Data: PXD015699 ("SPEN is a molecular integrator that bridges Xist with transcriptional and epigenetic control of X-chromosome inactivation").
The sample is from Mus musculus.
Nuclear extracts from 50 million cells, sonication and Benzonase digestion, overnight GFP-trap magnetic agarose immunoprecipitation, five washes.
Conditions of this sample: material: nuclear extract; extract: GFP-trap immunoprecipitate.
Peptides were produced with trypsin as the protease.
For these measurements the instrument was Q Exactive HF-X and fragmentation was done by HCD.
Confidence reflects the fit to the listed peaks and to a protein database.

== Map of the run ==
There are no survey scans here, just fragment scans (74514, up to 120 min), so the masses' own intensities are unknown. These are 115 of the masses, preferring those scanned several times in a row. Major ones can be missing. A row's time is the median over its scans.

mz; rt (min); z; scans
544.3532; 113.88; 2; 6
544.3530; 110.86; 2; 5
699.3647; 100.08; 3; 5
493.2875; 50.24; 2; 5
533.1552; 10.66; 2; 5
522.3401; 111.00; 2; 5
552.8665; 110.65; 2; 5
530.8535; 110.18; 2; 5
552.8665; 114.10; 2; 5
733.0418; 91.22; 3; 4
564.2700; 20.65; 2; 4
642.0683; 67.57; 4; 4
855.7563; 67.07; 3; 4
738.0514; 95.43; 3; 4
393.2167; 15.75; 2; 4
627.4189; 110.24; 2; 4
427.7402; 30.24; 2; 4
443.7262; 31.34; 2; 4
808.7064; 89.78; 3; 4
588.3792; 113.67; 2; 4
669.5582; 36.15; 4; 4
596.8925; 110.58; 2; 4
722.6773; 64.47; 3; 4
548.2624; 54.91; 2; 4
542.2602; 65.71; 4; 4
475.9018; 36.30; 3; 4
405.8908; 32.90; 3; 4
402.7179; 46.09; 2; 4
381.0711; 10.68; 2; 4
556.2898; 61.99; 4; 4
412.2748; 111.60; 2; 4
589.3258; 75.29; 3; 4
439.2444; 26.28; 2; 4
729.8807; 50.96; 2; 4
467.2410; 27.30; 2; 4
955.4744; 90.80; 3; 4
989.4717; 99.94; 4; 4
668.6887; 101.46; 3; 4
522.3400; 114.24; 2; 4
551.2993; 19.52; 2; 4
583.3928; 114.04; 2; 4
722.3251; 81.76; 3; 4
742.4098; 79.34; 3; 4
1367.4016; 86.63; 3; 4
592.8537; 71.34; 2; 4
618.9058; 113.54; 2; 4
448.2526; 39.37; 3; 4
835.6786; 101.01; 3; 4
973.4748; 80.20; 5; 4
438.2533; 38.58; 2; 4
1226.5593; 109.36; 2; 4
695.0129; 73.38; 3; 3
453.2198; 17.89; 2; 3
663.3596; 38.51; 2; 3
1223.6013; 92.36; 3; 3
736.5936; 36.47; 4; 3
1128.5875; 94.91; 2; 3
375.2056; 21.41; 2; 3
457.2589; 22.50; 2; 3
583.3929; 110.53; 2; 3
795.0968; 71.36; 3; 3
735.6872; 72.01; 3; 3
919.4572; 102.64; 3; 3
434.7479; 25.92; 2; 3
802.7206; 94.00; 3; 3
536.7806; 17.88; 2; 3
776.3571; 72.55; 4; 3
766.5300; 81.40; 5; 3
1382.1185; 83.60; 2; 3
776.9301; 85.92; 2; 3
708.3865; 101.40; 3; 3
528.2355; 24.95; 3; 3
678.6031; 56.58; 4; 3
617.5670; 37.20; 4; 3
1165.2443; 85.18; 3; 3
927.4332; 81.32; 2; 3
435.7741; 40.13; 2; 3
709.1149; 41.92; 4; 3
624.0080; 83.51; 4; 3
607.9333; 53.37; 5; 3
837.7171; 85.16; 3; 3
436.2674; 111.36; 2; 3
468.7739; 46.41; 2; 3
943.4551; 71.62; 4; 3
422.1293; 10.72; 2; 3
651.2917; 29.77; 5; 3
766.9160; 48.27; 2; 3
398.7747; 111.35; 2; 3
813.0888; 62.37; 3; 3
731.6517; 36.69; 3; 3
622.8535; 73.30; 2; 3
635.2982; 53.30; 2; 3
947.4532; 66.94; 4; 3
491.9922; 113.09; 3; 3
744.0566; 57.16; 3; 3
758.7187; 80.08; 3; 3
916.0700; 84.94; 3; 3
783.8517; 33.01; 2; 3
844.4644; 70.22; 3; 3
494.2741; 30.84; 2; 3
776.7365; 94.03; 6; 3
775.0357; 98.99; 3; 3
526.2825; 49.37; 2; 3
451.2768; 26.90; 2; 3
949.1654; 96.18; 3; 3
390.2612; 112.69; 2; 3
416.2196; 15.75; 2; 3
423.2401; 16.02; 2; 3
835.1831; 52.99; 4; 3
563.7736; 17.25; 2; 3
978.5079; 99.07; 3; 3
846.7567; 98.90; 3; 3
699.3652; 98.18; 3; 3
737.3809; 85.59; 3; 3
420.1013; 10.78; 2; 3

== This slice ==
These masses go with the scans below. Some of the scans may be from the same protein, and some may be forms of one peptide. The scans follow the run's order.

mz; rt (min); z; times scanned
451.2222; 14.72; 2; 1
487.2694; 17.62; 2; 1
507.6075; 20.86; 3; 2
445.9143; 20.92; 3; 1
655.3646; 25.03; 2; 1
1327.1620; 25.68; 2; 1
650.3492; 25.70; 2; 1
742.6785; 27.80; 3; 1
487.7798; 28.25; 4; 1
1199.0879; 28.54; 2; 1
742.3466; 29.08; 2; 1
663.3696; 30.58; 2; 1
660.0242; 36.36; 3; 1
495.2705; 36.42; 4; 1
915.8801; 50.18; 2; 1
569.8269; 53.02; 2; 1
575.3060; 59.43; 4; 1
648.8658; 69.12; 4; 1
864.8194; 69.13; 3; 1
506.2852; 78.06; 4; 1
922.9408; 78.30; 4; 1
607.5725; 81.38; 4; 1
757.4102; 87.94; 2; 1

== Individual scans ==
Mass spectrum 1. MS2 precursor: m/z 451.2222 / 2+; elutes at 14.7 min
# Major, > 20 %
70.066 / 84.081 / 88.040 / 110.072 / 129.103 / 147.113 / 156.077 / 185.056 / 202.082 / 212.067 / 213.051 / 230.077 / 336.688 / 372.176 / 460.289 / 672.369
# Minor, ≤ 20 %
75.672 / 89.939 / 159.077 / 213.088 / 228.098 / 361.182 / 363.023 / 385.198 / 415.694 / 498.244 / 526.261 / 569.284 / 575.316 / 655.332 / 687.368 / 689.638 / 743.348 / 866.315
Top candidate: DNPDGKQK
Confidence in the match: 0.98
Protein: Treacle protein (Tcof1, O08784)
Peaks accounted for:
70.066  imm(P)
84.081  imm(K-17)
88.040  a1
129.103  y1-18
147.113  y1
202.082  a2
212.067  b2-18
213.051  b2-17
213.088  internal-PD
230.077  b2
336.688  y6^2+
385.198  y7-17^2+
460.289  y4
526.261  internal-PDGKQ
575.316  y5
672.369  y6

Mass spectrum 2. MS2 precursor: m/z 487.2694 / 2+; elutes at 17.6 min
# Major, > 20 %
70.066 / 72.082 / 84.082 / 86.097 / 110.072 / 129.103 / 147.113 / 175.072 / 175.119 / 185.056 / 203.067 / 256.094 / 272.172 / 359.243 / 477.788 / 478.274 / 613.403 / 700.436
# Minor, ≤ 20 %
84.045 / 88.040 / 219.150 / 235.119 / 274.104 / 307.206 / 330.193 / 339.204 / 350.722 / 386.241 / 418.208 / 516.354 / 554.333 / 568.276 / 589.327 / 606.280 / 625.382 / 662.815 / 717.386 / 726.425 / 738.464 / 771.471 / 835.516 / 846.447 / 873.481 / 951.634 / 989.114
Top candidate: DSASPIQKK
Confidence in the match: 0.99
Protein: Treacle protein (Tcof1, O08784)
Peaks accounted for:
70.066  imm(P)
84.045  imm(Q-17)
84.082  imm(K-17)
86.097  imm(L/I)
88.040  a1
129.103  y1-18
147.113  y1
175.072  a2
185.056  b2-18
203.067  b2
256.094  b3-18
274.104  b3
307.206  y5^2+
339.204  internal-PIQ
350.722  y6^2+
386.241  y7^2+
516.354  y4
613.403  y5
700.436  y6
771.471  y7

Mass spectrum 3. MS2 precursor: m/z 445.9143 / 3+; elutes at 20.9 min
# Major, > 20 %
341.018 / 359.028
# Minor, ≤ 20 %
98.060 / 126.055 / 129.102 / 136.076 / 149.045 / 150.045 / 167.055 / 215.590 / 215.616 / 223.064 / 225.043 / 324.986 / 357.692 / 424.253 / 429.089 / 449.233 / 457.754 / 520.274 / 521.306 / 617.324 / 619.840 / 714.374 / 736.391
Top candidate: PPPTKTPPASASGK
Confidence in the match: 0.90
Protein: Treacle protein (Tcof1, O08784)
Peaks accounted for:
129.102  y1-18
357.692  y8^2+
449.233  y5
520.274  y6
521.306  b5
617.324  y7
619.840  y13^2+
714.374  y8

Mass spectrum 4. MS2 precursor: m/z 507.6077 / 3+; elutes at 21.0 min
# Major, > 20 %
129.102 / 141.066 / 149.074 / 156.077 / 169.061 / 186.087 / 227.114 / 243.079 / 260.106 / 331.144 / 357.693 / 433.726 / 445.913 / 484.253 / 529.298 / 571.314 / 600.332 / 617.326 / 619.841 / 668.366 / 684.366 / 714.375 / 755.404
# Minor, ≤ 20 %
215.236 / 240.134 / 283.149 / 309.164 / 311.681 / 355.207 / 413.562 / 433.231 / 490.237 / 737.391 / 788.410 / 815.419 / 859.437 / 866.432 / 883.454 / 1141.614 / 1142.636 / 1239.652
Against scan 3, this peptide measures about 185.08 Da heavier. Shared peaks include that scan's y7, y8, y8^2+ and y13^2+.
Top candidate: ANPPPTKTPPASASGK
Confidence in the match: 0.90
Protein: Treacle protein (Tcof1, O08784)
Peaks accounted for:
129.102  y1-18
169.061  b2-17
186.087  b2
309.164  y7^2+
357.693  y8^2+
413.562  y13^3+
445.913  y14^3+
571.314  y12^2+
617.326  y7
619.841  y13^2+
668.366  y14^2+
714.375  y8
815.419  y9
1141.614  y12
Likely interfering peptide: MQASIEKAH, 2+, precursor 507.76. Ions: y1 156.077, y2 227.114, b2 260.106, b3 331.144, y3 355.207, y4 484.253, y6 684.366, y7 755.404, b8 859.437

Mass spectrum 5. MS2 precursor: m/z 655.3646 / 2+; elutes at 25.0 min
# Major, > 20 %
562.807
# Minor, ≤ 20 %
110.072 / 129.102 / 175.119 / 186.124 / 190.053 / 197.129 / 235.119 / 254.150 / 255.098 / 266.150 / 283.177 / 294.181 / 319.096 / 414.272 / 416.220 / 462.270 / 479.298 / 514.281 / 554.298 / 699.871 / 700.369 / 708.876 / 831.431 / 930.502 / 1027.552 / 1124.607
Top candidate: GKPPVPNSTVSAR
Confidence in the match: 0.90
Protein: Treacle protein (Tcof1, O08784)
Peaks accounted for:
175.119  y1
186.124  b2
197.129  internal-PV
266.150  b3-17
283.177  b3
294.181  internal-PPV
416.220  y8^2+
462.270  b5-17
479.298  b5
514.281  y10^2+
554.298  y11-17^2+
562.807  y11^2+
831.431  y8
930.502  y9
1027.552  y10
1124.607  y11

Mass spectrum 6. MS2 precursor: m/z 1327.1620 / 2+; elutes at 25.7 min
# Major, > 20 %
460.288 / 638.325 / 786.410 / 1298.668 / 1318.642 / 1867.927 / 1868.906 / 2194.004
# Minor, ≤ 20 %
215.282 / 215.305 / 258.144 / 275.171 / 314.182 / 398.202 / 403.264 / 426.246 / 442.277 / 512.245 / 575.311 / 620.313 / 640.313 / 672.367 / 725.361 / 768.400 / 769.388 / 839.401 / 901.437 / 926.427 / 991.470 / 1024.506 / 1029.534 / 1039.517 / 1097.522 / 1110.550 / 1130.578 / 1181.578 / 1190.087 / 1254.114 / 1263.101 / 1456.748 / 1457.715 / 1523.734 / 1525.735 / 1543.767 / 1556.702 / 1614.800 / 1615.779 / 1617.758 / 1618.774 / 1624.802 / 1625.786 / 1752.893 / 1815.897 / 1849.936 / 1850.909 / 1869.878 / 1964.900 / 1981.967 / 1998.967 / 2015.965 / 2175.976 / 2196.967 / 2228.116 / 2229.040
Against scan 1, the neutral mass is about 1751.88 Da heavier. Recurring here: that scan's y4, y5 and y6. Shifted by that mass: scan 1's b2 to 1981.967 (b20 here).
Top candidate: ATPRPDSNSLASSAPATKDNPDGKQK
Confidence in the match: 0.99
Protein: Treacle protein (Tcof1, O08784)
Peaks accounted for:
258.144  y2-17
275.171  y2
314.182  internal-GKQ
398.202  internal-PDGK
403.264  y3
426.246  b4
442.277  y4-18
460.288  y4
575.311  y5
620.313  b6-18
638.325  b6
672.367  y6
725.361  b7
768.400  y7-18
769.388  y7-17
786.410  y7
839.401  b8
901.437  y8
926.427  b9
991.470  b20^2+
1029.534  y9
1039.517  b10
1097.522  b22^2+
1110.550  b11
1130.578  y10
1181.578  b24-17^2+
1190.087  b24^2+
1254.114  b25^2+
1298.668  y12
1318.642  prec-17^2+
1456.748  y14
1523.734  b16
1525.735  y15-18
1543.767  y15
1614.800  y16
1624.802  b17
1752.893  b18
1849.936  b19-18
1850.909  b19-17
1867.927  b19
1964.900  b20-17
1981.967  b20
1998.967  y20-17
2015.965  y20
2194.004  b22
2228.116  y22

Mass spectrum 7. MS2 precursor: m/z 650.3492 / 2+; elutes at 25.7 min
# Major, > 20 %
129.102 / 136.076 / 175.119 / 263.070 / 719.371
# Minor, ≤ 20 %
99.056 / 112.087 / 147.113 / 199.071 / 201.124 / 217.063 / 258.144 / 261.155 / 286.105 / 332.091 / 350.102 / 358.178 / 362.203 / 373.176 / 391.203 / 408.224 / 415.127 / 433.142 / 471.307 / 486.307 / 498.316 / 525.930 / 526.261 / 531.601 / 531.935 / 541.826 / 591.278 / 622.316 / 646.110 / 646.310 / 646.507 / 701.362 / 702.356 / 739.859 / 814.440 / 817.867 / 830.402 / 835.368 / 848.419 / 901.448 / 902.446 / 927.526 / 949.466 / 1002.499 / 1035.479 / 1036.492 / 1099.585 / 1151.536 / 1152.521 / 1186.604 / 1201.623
Top candidate: LSGDLEAGAPKNK
Confidence in the match: 0.90
Protein: Treacle protein (Tcof1, O08784)
Peaks accounted for:
129.102  y1-18
147.113  y1
201.124  b2
258.144  b3
261.155  y2
373.176  b4
486.307  y4
814.440  y8
927.526  y9
1099.585  y11
1186.604  y12
Likely interfering peptide: M[Oxidation]DSTEPPYSQK, 2+, precursor 649.78. Ions: b2 263.070, b3 350.102, y3 362.203, y5 622.316, y6 719.371, y7 848.419, y8 949.466, y9 1036.492

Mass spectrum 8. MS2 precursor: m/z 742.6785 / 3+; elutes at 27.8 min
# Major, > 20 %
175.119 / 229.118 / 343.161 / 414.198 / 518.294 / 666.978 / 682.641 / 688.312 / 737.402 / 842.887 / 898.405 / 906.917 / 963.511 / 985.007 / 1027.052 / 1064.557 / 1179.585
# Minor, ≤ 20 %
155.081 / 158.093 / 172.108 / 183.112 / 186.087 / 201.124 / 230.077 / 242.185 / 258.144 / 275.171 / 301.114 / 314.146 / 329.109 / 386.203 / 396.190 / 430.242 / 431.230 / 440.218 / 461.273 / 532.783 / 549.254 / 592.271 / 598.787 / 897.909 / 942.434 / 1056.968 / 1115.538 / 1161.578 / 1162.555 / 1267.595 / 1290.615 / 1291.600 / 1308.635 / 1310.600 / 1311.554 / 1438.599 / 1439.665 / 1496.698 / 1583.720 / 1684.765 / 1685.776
Top candidate: LDNAQTSGMEDTSETKGSVQK
Confidence in the match: 0.99
Protein: Remodeling and spacing factor 1 (Rsf1, E9PWW9)
Peaks accounted for:
158.093  internal-NA-28
186.087  internal-NA
201.124  a2
229.118  b2
230.077  internal-DN
258.144  y2-17
275.171  y2
301.114  internal-DNA
314.146  internal-NAQ
343.161  b3
386.203  a4
396.190  b4-18
414.198  b4
461.273  y4
518.294  y5
532.783  y10^2+
842.887  y16^2+
897.909  y17-18^2+
898.405  y17-17^2+
906.917  y17^2+
942.434  y18^2+
963.511  y9
1056.968  y20^2+
1064.557  y10
1161.578  y11-18
1162.555  y11-17
1179.585  y11
1290.615  y12-18
1291.600  y12-17
1308.635  y12
1439.665  y13
1496.698  y14
1583.720  y15
1684.765  y16
1685.776  y16 13C

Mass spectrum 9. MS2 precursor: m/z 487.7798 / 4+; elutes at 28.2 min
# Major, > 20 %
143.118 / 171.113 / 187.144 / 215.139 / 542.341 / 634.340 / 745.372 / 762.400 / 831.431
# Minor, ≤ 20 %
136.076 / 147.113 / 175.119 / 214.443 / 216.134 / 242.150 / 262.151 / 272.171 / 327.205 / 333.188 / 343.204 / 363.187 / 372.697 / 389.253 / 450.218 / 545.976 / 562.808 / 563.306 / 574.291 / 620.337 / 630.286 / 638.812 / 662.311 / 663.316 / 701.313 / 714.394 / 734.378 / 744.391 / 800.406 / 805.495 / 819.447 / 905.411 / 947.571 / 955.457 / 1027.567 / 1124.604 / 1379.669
Against scan 5, this peptide measures about 638.38 Da heavier. The peaks in common include that scan's y1, y8, y10, y11 and y11^2+.
Top candidate: AVAAPTKGKPPVPNSTVSAR
Confidence in the match: 0.99
Protein: Treacle protein (Tcof1, O08784)
Peaks accounted for:
143.118  a2
171.113  b2
175.119  y1
242.150  b3
327.205  internal-PTK
333.188  y3
545.976  y16^3+
562.808  y11^2+
620.337  y6
734.378  y7
831.431  y8
1027.567  y10
1124.604  y11

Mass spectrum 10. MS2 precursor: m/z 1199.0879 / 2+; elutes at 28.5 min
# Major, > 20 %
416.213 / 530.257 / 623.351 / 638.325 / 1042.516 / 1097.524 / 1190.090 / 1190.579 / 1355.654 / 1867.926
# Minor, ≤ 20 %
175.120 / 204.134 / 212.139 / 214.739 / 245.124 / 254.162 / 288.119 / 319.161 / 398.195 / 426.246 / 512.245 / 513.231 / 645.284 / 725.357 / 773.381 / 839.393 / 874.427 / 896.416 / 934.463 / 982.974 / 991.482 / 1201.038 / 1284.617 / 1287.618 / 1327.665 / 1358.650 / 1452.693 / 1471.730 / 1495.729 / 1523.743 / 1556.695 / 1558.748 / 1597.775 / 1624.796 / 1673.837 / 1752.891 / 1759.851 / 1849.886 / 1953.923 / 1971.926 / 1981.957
Relative to scan 6, this peptide measures about 256.15 Da lighter. Recurring here: that scan's b8, b16, b17, b18, b19, b20, b20^2+ and b22^2+. Moved by the same mass: that scan's y4 to 204.134 (y2 here), y5 to 319.161 (y3 here), y6 to 416.213 (y4 here), y7 to 530.257 (y5 here), y8 to 645.284 (y6 here).
Top candidate: ATPRPDSNSLASSAPATKDNPDGK
Confidence in the match: 0.99
Protein: Treacle protein (Tcof1, O08784)
Peaks accounted for:
204.134  y2
254.162  internal-PR
319.161  y3
416.213  y4
426.246  b4
512.245  y5-18
513.231  y5-17
530.257  y5
638.325  b6
645.284  y6
725.357  b7
773.381  y7
839.393  b8
874.427  y8
934.463  b19^2+
982.974  b20-17^2+
991.482  b20^2+
1042.516  y10
1097.524  b22^2+
1190.090  prec-18^2+
1190.579  prec-17^2+
1284.617  b13
1287.618  y13
1327.665  a14
1355.654  b14
1358.650  y14
1471.730  y15
1523.743  b16
1624.796  b17
1752.891  b18
1759.851  y18
1867.926  b19
1953.923  y20-18
1971.926  y20
1981.957  b20

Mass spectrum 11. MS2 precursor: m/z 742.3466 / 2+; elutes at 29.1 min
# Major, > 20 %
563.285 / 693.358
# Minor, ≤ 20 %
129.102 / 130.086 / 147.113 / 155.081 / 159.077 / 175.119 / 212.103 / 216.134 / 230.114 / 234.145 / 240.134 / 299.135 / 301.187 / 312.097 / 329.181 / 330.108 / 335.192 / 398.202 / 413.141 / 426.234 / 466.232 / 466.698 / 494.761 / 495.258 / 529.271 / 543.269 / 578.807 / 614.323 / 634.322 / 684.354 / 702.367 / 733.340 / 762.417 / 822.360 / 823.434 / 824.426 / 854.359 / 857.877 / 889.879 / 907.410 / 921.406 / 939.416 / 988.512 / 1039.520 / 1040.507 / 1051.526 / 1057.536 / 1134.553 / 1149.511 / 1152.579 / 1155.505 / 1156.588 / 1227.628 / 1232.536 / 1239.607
Top candidate: ASAVS[Phospho]PEKAPMTSK
Confidence in the match: 0.99
Protein: Treacle protein (Tcof1, O08784)
Peaks accounted for:
129.102  y1-18
130.086  y1-17
147.113  y1
159.077  b2
212.103  b3-18
216.134  y2-18
230.114  b3
234.145  y2
301.187  a4
329.181  b4
335.192  y3
398.202  b5-98
426.234  internal-PEKA
466.232  y4
494.761  y9^2+
495.258  b6-98
529.271  y10-98^2+
563.285  y5
578.807  y11-98^2+
614.323  y12-98^2+
634.322  y6
693.358  prec-98^2+
733.340  prec-18^2+
762.417  y7
823.434  b9-98
921.406  b9
988.512  y9
1051.526  b11-98
1057.536  y10-98
1149.511  b11
1152.579  b12-98
1155.505  y10
1232.536  b12-18
1239.607  b13-98

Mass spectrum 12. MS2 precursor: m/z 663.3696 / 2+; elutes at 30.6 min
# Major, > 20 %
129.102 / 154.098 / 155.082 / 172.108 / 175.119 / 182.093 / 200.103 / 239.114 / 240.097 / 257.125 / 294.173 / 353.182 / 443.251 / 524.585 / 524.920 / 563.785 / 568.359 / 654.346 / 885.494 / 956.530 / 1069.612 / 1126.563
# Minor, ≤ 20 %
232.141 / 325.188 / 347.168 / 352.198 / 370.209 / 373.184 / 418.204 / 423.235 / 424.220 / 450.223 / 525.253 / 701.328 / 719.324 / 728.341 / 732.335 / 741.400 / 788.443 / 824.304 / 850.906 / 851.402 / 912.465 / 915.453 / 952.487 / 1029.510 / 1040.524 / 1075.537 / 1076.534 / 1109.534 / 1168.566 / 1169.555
Top candidate: QQLAPGYPKAPR
Confidence in the match: 0.99
Protein: Treacle protein (Tcof1, O08784)
Peaks accounted for:
155.082  internal-PG
175.119  y1
239.114  b2-18
240.097  b2-17
257.125  b2
352.198  b3-18
353.182  b3-17
370.209  b3
423.235  b4-18
424.220  b4-17
443.251  y8^2+
568.359  y5
788.443  y7
885.494  y8
956.530  y9
1069.612  y10

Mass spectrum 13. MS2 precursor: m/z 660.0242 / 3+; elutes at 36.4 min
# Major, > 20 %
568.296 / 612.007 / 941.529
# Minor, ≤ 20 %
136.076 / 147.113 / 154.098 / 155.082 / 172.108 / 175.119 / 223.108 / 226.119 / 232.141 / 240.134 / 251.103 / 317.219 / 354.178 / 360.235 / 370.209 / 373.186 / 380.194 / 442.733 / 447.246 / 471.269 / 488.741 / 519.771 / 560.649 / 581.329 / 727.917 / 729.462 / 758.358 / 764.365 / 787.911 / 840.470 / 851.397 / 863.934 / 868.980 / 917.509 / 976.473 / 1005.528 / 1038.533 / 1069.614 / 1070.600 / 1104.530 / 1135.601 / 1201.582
Top candidate: GSPGPQGAKEKPDGELLGIK
Confidence in the match: 0.90
Protein: Treacle protein (Tcof1, O08784)
Peaks accounted for:
147.113  y1
317.219  y3
471.269  y9^2+
612.007  y18^3+
727.917  y14^2+
840.470  y16^2+
868.980  y17^2+
917.509  y18^2+
941.529  y9
1069.614  y10

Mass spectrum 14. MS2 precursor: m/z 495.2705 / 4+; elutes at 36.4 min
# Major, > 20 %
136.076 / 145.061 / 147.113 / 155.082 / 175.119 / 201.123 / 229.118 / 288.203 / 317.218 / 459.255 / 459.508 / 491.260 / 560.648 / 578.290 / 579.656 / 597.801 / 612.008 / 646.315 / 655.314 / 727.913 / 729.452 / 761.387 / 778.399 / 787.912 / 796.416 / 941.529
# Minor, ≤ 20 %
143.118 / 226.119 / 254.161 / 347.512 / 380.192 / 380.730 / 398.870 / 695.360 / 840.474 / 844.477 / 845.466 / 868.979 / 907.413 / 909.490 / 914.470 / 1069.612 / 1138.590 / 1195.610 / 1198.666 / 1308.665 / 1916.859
The same neutral mass as scan 13, in a different charge state and at about the same time. Recurring here: that scan's y1, y3, y9, y14^2+, y16^2+, y17^2+ and y18^3+.
Top candidate: GSPGPQGAKEKPDGELLGIK
Confidence in the match: 0.99
Protein: Treacle protein (Tcof1, O08784)
Peaks accounted for:
145.061  b2
147.113  y1
317.218  y3
380.192  internal-PGPQ
459.255  y18^4+
459.508  y18^4+ 13C
560.648  y16^3+
579.656  y17^3+
612.008  y18^3+
727.913  y14^2+
729.452  y7
840.474  y16^2+
844.477  y8
868.979  y17^2+
941.529  y9
1198.666  y11

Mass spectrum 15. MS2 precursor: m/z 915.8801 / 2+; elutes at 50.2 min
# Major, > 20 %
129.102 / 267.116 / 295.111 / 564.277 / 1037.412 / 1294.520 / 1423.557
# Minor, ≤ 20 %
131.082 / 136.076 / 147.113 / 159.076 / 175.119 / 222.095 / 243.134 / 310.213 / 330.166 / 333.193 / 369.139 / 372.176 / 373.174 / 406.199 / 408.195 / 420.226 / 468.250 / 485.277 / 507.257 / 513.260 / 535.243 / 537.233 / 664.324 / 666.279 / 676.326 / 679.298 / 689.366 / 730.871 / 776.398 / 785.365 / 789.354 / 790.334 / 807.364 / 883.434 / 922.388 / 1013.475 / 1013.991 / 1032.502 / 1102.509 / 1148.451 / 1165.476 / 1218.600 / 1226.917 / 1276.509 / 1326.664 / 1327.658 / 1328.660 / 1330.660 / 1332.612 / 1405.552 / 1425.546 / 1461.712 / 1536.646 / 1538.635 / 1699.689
Top candidate: MYIEEQDDQDGSSWK
Confidence in the match: 0.99
Protein: Remodeling and spacing factor 1 (Rsf1, E9PWW9)
Peaks accounted for:
129.102  y1-18
136.076  imm(Y)
147.113  y1
243.134  internal-IE
267.116  a2
295.111  b2
333.193  y2
372.176  internal-IEE
406.199  internal-YIE
408.195  b3
420.226  y3
507.257  y4
535.243  internal-YIEE
537.233  b4
564.277  y5
666.279  b5
679.298  y6
789.354  y7-18
790.334  y7-17
807.364  y7
922.388  y8
1037.412  y9
1148.451  y10-17
1165.476  y10
1276.509  y11-18
1294.520  y11
1405.552  y12-18
1423.557  y12
1536.646  y13
1699.689  y14

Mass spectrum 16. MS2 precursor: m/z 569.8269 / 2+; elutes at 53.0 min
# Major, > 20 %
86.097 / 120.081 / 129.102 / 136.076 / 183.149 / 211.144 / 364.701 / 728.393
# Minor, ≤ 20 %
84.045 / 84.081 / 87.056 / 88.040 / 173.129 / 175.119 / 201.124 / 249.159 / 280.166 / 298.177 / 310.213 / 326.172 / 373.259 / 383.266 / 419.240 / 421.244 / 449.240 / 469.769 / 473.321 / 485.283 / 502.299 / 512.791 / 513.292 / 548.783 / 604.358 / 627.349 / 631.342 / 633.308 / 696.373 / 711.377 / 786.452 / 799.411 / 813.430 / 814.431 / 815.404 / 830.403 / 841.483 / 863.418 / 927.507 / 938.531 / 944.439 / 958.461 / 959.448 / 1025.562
Top candidate: LSPIPEEVVR
Confidence in the match: 0.99
Protein: Remodeling and spacing factor 1 (Rsf1, E9PWW9)
Peaks accounted for:
84.045  imm(E-18)
86.097  imm(L/I)
173.129  a2
175.119  y1
183.149  internal-PI-28
201.124  b2
211.144  internal-PI
280.166  b3-18
298.177  b3
364.701  y6^2+
373.259  y3
421.244  y7^2+
469.769  y8^2+
502.299  y4
513.292  y9^2+
631.342  y5
728.393  y6
841.483  y7
938.531  y8
1025.562  y9

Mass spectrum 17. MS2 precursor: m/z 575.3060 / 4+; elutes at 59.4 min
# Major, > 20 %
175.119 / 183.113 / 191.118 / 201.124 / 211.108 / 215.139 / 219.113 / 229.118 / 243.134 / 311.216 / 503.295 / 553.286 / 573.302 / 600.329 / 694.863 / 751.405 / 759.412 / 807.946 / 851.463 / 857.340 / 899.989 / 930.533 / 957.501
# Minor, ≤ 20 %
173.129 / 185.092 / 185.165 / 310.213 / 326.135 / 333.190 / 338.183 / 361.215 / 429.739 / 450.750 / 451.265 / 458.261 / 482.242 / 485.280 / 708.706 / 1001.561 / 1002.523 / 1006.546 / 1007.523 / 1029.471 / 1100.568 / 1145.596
Top candidate: GVEVDPSLIKDTWHQVYRR
Confidence in the match: 0.99
Protein: Dynamin-like GTPase OPA1, mitochondrial (Opa1, P58281)
Peaks accounted for:
173.129  internal-SL-28
175.119  y1
183.113  internal-SL-18
185.092  internal-PS
201.124  internal-SL
211.108  internal-VE-18
229.118  internal-VE
429.739  y6^2+
458.261  internal-IKDT
573.302  y8^2+
600.329  y14^3+
694.863  y10^2+
708.706  b18^3+
751.405  y11^2+
807.946  y12^2+
851.463  y13^2+
899.989  y14^2+
957.501  y15^2+
1145.596  y8

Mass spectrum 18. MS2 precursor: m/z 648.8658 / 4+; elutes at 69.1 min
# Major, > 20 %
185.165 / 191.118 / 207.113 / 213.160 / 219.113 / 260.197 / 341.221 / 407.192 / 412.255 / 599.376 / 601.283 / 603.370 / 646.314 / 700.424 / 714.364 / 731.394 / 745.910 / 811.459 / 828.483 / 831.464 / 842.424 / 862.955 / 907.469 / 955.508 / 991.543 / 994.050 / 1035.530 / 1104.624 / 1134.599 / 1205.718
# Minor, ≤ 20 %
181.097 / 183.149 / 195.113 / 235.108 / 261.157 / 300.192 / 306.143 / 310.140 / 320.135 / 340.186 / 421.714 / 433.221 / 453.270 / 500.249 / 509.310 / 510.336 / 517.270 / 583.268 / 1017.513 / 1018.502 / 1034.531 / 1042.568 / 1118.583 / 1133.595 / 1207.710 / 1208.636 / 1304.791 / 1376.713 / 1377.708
Top candidate: VLQAPPPDIGNGEVPKELVELHLK
Confidence in the match: 0.90
Protein: Remodeling and spacing factor 1 (Rsf1, E9PWW9)
Peaks accounted for:
185.165  a2
213.160  b2
260.197  y2
310.140  internal-PPD
341.221  b3
407.192  internal-PPPD
412.255  b4
509.310  b5
510.336  y4
603.370  y10^2+
831.464  y15^2+
862.955  b17-17^2+
994.050  y18^2+
1042.568  y19^2+
1205.718  y10
1304.791  y11
Likely interfering peptide: KLDEDLQLYQTPLELK, 3+, precursor 649.35. Ions: y5 599.376, b5 601.283, y6 700.424, b6 714.364, y7 828.483, b7 842.424, b8 955.508, y8 991.543, y9 1104.624

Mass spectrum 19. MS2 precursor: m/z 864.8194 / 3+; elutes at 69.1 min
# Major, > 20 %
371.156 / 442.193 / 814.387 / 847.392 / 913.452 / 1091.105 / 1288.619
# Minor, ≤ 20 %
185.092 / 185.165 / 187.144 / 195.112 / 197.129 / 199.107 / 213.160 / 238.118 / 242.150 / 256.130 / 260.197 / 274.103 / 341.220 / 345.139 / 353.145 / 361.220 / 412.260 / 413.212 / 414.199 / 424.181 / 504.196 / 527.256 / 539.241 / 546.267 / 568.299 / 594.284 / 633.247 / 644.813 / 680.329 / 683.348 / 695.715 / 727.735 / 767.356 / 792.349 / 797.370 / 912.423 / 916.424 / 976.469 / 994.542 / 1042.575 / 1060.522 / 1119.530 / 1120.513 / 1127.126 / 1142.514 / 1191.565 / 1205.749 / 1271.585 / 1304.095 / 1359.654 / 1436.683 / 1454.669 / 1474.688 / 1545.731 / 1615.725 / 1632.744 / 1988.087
The same neutral mass as scan 18, at another charge and at about the same time. Recurring here: that scan's b2, b3, b4, y2 and y19^2+.
Top candidate: VLQAPPPDIGNGEVPKELVELHLK
Confidence in the match: 0.90
Protein: Remodeling and spacing factor 1 (Rsf1, E9PWW9)
Peaks accounted for:
185.165  a2
213.160  b2
260.197  y2
341.220  b3
361.220  y6-17^2+
412.260  b4
1042.575  y19^2+
1091.105  y20^2+
1205.749  y10

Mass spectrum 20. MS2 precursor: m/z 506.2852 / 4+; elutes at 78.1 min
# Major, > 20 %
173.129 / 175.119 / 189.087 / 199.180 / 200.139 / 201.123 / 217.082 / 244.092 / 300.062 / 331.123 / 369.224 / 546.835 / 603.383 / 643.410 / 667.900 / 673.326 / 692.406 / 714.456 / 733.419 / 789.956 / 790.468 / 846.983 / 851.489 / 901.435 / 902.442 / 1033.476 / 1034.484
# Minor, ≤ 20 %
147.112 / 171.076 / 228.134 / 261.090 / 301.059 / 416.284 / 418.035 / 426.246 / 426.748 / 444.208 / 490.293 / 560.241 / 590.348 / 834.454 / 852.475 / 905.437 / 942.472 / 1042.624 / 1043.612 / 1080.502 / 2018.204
Top candidate: ISENLMEIIKPYFLRR
Confidence in the match: 0.99
Protein: DNA excision repair protein ERCC-6-like (Ercc6l, Q8BHK9)
Peaks accounted for:
173.129  a2
175.119  y1
189.087  internal-SE-28
200.139  internal-NL-28
201.123  b2
217.082  internal-SE
228.134  internal-NL
244.092  internal-EN
261.090  internal-ME
331.123  internal-SEN
426.246  y6^2+
426.748  y6^2+ 13C
444.208  b4
490.293  y7^2+
546.835  y8^2+
603.383  y9^2+
667.900  y10^2+
733.419  y11^2+
789.956  y12^2+
834.454  y6-17
846.983  y13^2+
851.489  y6

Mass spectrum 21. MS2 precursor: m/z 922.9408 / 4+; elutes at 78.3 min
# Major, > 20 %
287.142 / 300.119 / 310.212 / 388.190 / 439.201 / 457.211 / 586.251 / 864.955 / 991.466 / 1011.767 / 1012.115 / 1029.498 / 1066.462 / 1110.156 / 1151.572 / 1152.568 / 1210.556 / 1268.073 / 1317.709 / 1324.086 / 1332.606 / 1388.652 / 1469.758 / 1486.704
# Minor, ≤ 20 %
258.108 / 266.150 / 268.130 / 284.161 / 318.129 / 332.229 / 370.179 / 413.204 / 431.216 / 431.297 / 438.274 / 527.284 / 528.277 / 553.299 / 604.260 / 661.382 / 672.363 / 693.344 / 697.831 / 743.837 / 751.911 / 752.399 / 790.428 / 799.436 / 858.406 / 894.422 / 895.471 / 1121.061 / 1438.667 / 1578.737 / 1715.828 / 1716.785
Top candidate: [Acetyl]-MITSELPVLQDSTNETTAHSDAGSELEETEVKGK
Confidence in the match: 0.90
Protein: Cohesin subunit SA-1 (Stag1, Q9D3E6)
Peaks accounted for:
287.142  b2
300.119  internal-TSE-18
310.212  internal-LPV
318.129  internal-TSE
332.229  y3
370.179  b3-18
388.190  b3
431.216  internal-ITSE
431.297  y4
457.211  b4-18
553.299  internal-PVLQD
586.251  b5-18
604.260  b5
661.382  y6
790.428  y7
858.406  y16^2+
895.471  b8-18
991.466  y28^3+
1210.556  y23^2+
1268.073  y24^2+
1388.652  y26^2+
1486.704  y28^2+
1578.737  y15
1715.828  y16

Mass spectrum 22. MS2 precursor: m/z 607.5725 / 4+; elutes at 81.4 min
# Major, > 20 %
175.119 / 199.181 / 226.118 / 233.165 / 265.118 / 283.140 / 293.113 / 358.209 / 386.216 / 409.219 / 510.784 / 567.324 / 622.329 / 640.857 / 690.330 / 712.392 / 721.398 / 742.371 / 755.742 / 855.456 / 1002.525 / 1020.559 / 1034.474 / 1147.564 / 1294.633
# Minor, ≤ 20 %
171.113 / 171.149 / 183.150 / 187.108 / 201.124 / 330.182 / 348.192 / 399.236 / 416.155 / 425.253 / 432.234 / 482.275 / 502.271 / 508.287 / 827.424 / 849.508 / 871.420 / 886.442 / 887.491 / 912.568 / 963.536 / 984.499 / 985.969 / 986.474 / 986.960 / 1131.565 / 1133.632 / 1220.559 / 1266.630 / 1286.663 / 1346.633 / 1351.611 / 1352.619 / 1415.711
Top candidate: YEDLRLEDLFIGNKVNVFSR
Confidence in the match: 0.99
Protein: Nucleoside diphosphate kinase homolog 7 (Nme7, Q9QXL8)
Peaks accounted for:
171.113  internal-IG
175.119  y1
265.118  a2
293.113  b2
399.236  internal-RLE
409.219  y3
425.253  y7^2+
482.275  y8^2+
502.271  y9-17^2+
508.287  y4
510.784  y9^2+
567.324  y10^2+
622.329  y5
640.857  y11^2+
712.392  y18^3+
721.398  y6
963.536  y8
1020.559  y9
1034.474  b8
1133.632  y10
1147.564  b9
1266.630  a10
1294.633  b10

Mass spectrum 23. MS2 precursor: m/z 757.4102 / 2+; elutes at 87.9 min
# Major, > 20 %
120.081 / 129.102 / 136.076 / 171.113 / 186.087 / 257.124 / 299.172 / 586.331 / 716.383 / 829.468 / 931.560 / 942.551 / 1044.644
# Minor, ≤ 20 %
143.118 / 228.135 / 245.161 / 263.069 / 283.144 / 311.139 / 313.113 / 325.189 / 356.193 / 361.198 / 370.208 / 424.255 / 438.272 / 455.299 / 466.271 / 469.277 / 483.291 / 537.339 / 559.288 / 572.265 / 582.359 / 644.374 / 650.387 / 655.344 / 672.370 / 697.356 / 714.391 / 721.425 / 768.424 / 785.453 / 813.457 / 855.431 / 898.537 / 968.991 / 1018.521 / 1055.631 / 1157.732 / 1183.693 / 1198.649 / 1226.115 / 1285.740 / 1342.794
Top candidate: DNTQLLINQLWR
Confidence in the match: 0.90
Protein: Ribosome biogenesis regulatory protein homolog (Rrs1, Q9CYH6)
Peaks accounted for:
313.113  b3-18
361.198  y2
572.265  b5
716.383  y5
829.468  y6
942.551  y7
1055.631  y8
1183.693  y9
Likely interfering peptide: VAGQLLPLAYNLLK, 2+, precursor 756.96. Ions: b2 171.113, b3 228.135, b4 356.193, b5 469.277, b6 582.359, y5 650.387, y6 721.425, y8 931.560, y9 1044.644, y10 1157.732

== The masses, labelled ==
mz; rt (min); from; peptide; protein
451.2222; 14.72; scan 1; DNPDGKQK; Tcof1
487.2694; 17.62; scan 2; DSASPIQKK; Tcof1
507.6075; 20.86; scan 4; ANPPPTKTPPASASGK; Tcof1
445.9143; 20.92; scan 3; PPPTKTPPASASGK; Tcof1
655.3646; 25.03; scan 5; GKPPVPNSTVSAR; Tcof1
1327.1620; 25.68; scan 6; ATPRPDSNSLASSAPATKDNPDGKQK; Tcof1
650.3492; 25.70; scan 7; LSGDLEAGAPKNK; Tcof1
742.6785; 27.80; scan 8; LDNAQTSGMEDTSETKGSVQK; Rsf1
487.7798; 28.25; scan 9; AVAAPTKGKPPVPNSTVSAR; Tcof1
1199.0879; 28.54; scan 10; ATPRPDSNSLASSAPATKDNPDGK; Tcof1
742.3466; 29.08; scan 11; ASAVS[Phospho]PEKAPMTSK; Tcof1
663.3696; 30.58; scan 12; QQLAPGYPKAPR; Tcof1
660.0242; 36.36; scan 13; GSPGPQGAKEKPDGELLGIK; Tcof1
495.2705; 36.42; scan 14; GSPGPQGAKEKPDGELLGIK; Tcof1
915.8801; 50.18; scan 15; MYIEEQDDQDGSSWK; Rsf1
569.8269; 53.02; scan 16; LSPIPEEVVR; Rsf1
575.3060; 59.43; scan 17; GVEVDPSLIKDTWHQVYRR; Opa1
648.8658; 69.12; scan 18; VLQAPPPDIGNGEVPKELVELHLK; Rsf1
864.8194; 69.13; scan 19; VLQAPPPDIGNGEVPKELVELHLK; Rsf1
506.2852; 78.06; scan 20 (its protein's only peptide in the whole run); ISENLMEIIKPYFLRR; Ercc6l (rests on one peptide)
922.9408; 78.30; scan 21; [Acetyl]-MITSELPVLQDSTNETTAHSDAGSELEETEVKGK; Stag1
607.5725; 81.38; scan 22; YEDLRLEDLFIGNKVNVFSR; Nme7
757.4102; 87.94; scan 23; DNTQLLINQLWR; Rrs1

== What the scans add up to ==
- Scans 1, 2, 3, 4, 5, 6, 7, 9, 10, 11, 12, 13 and 14: 12 peptides of Treacle protein (Tcof1, O08784). These scans cover residues 692-727, 977-988, 1065-1090, 1190-1202, 1212-1225, 1241-1260 and 1300-1308 of its 1320 residues.
- Scans 8, 15, 16, 18 and 19: 4 peptides of Remodeling and spacing factor 1 (Rsf1, E9PWW9). These scans cover residues 55-78, 180-194, 607-616 and 686-706 of its 1441 residues.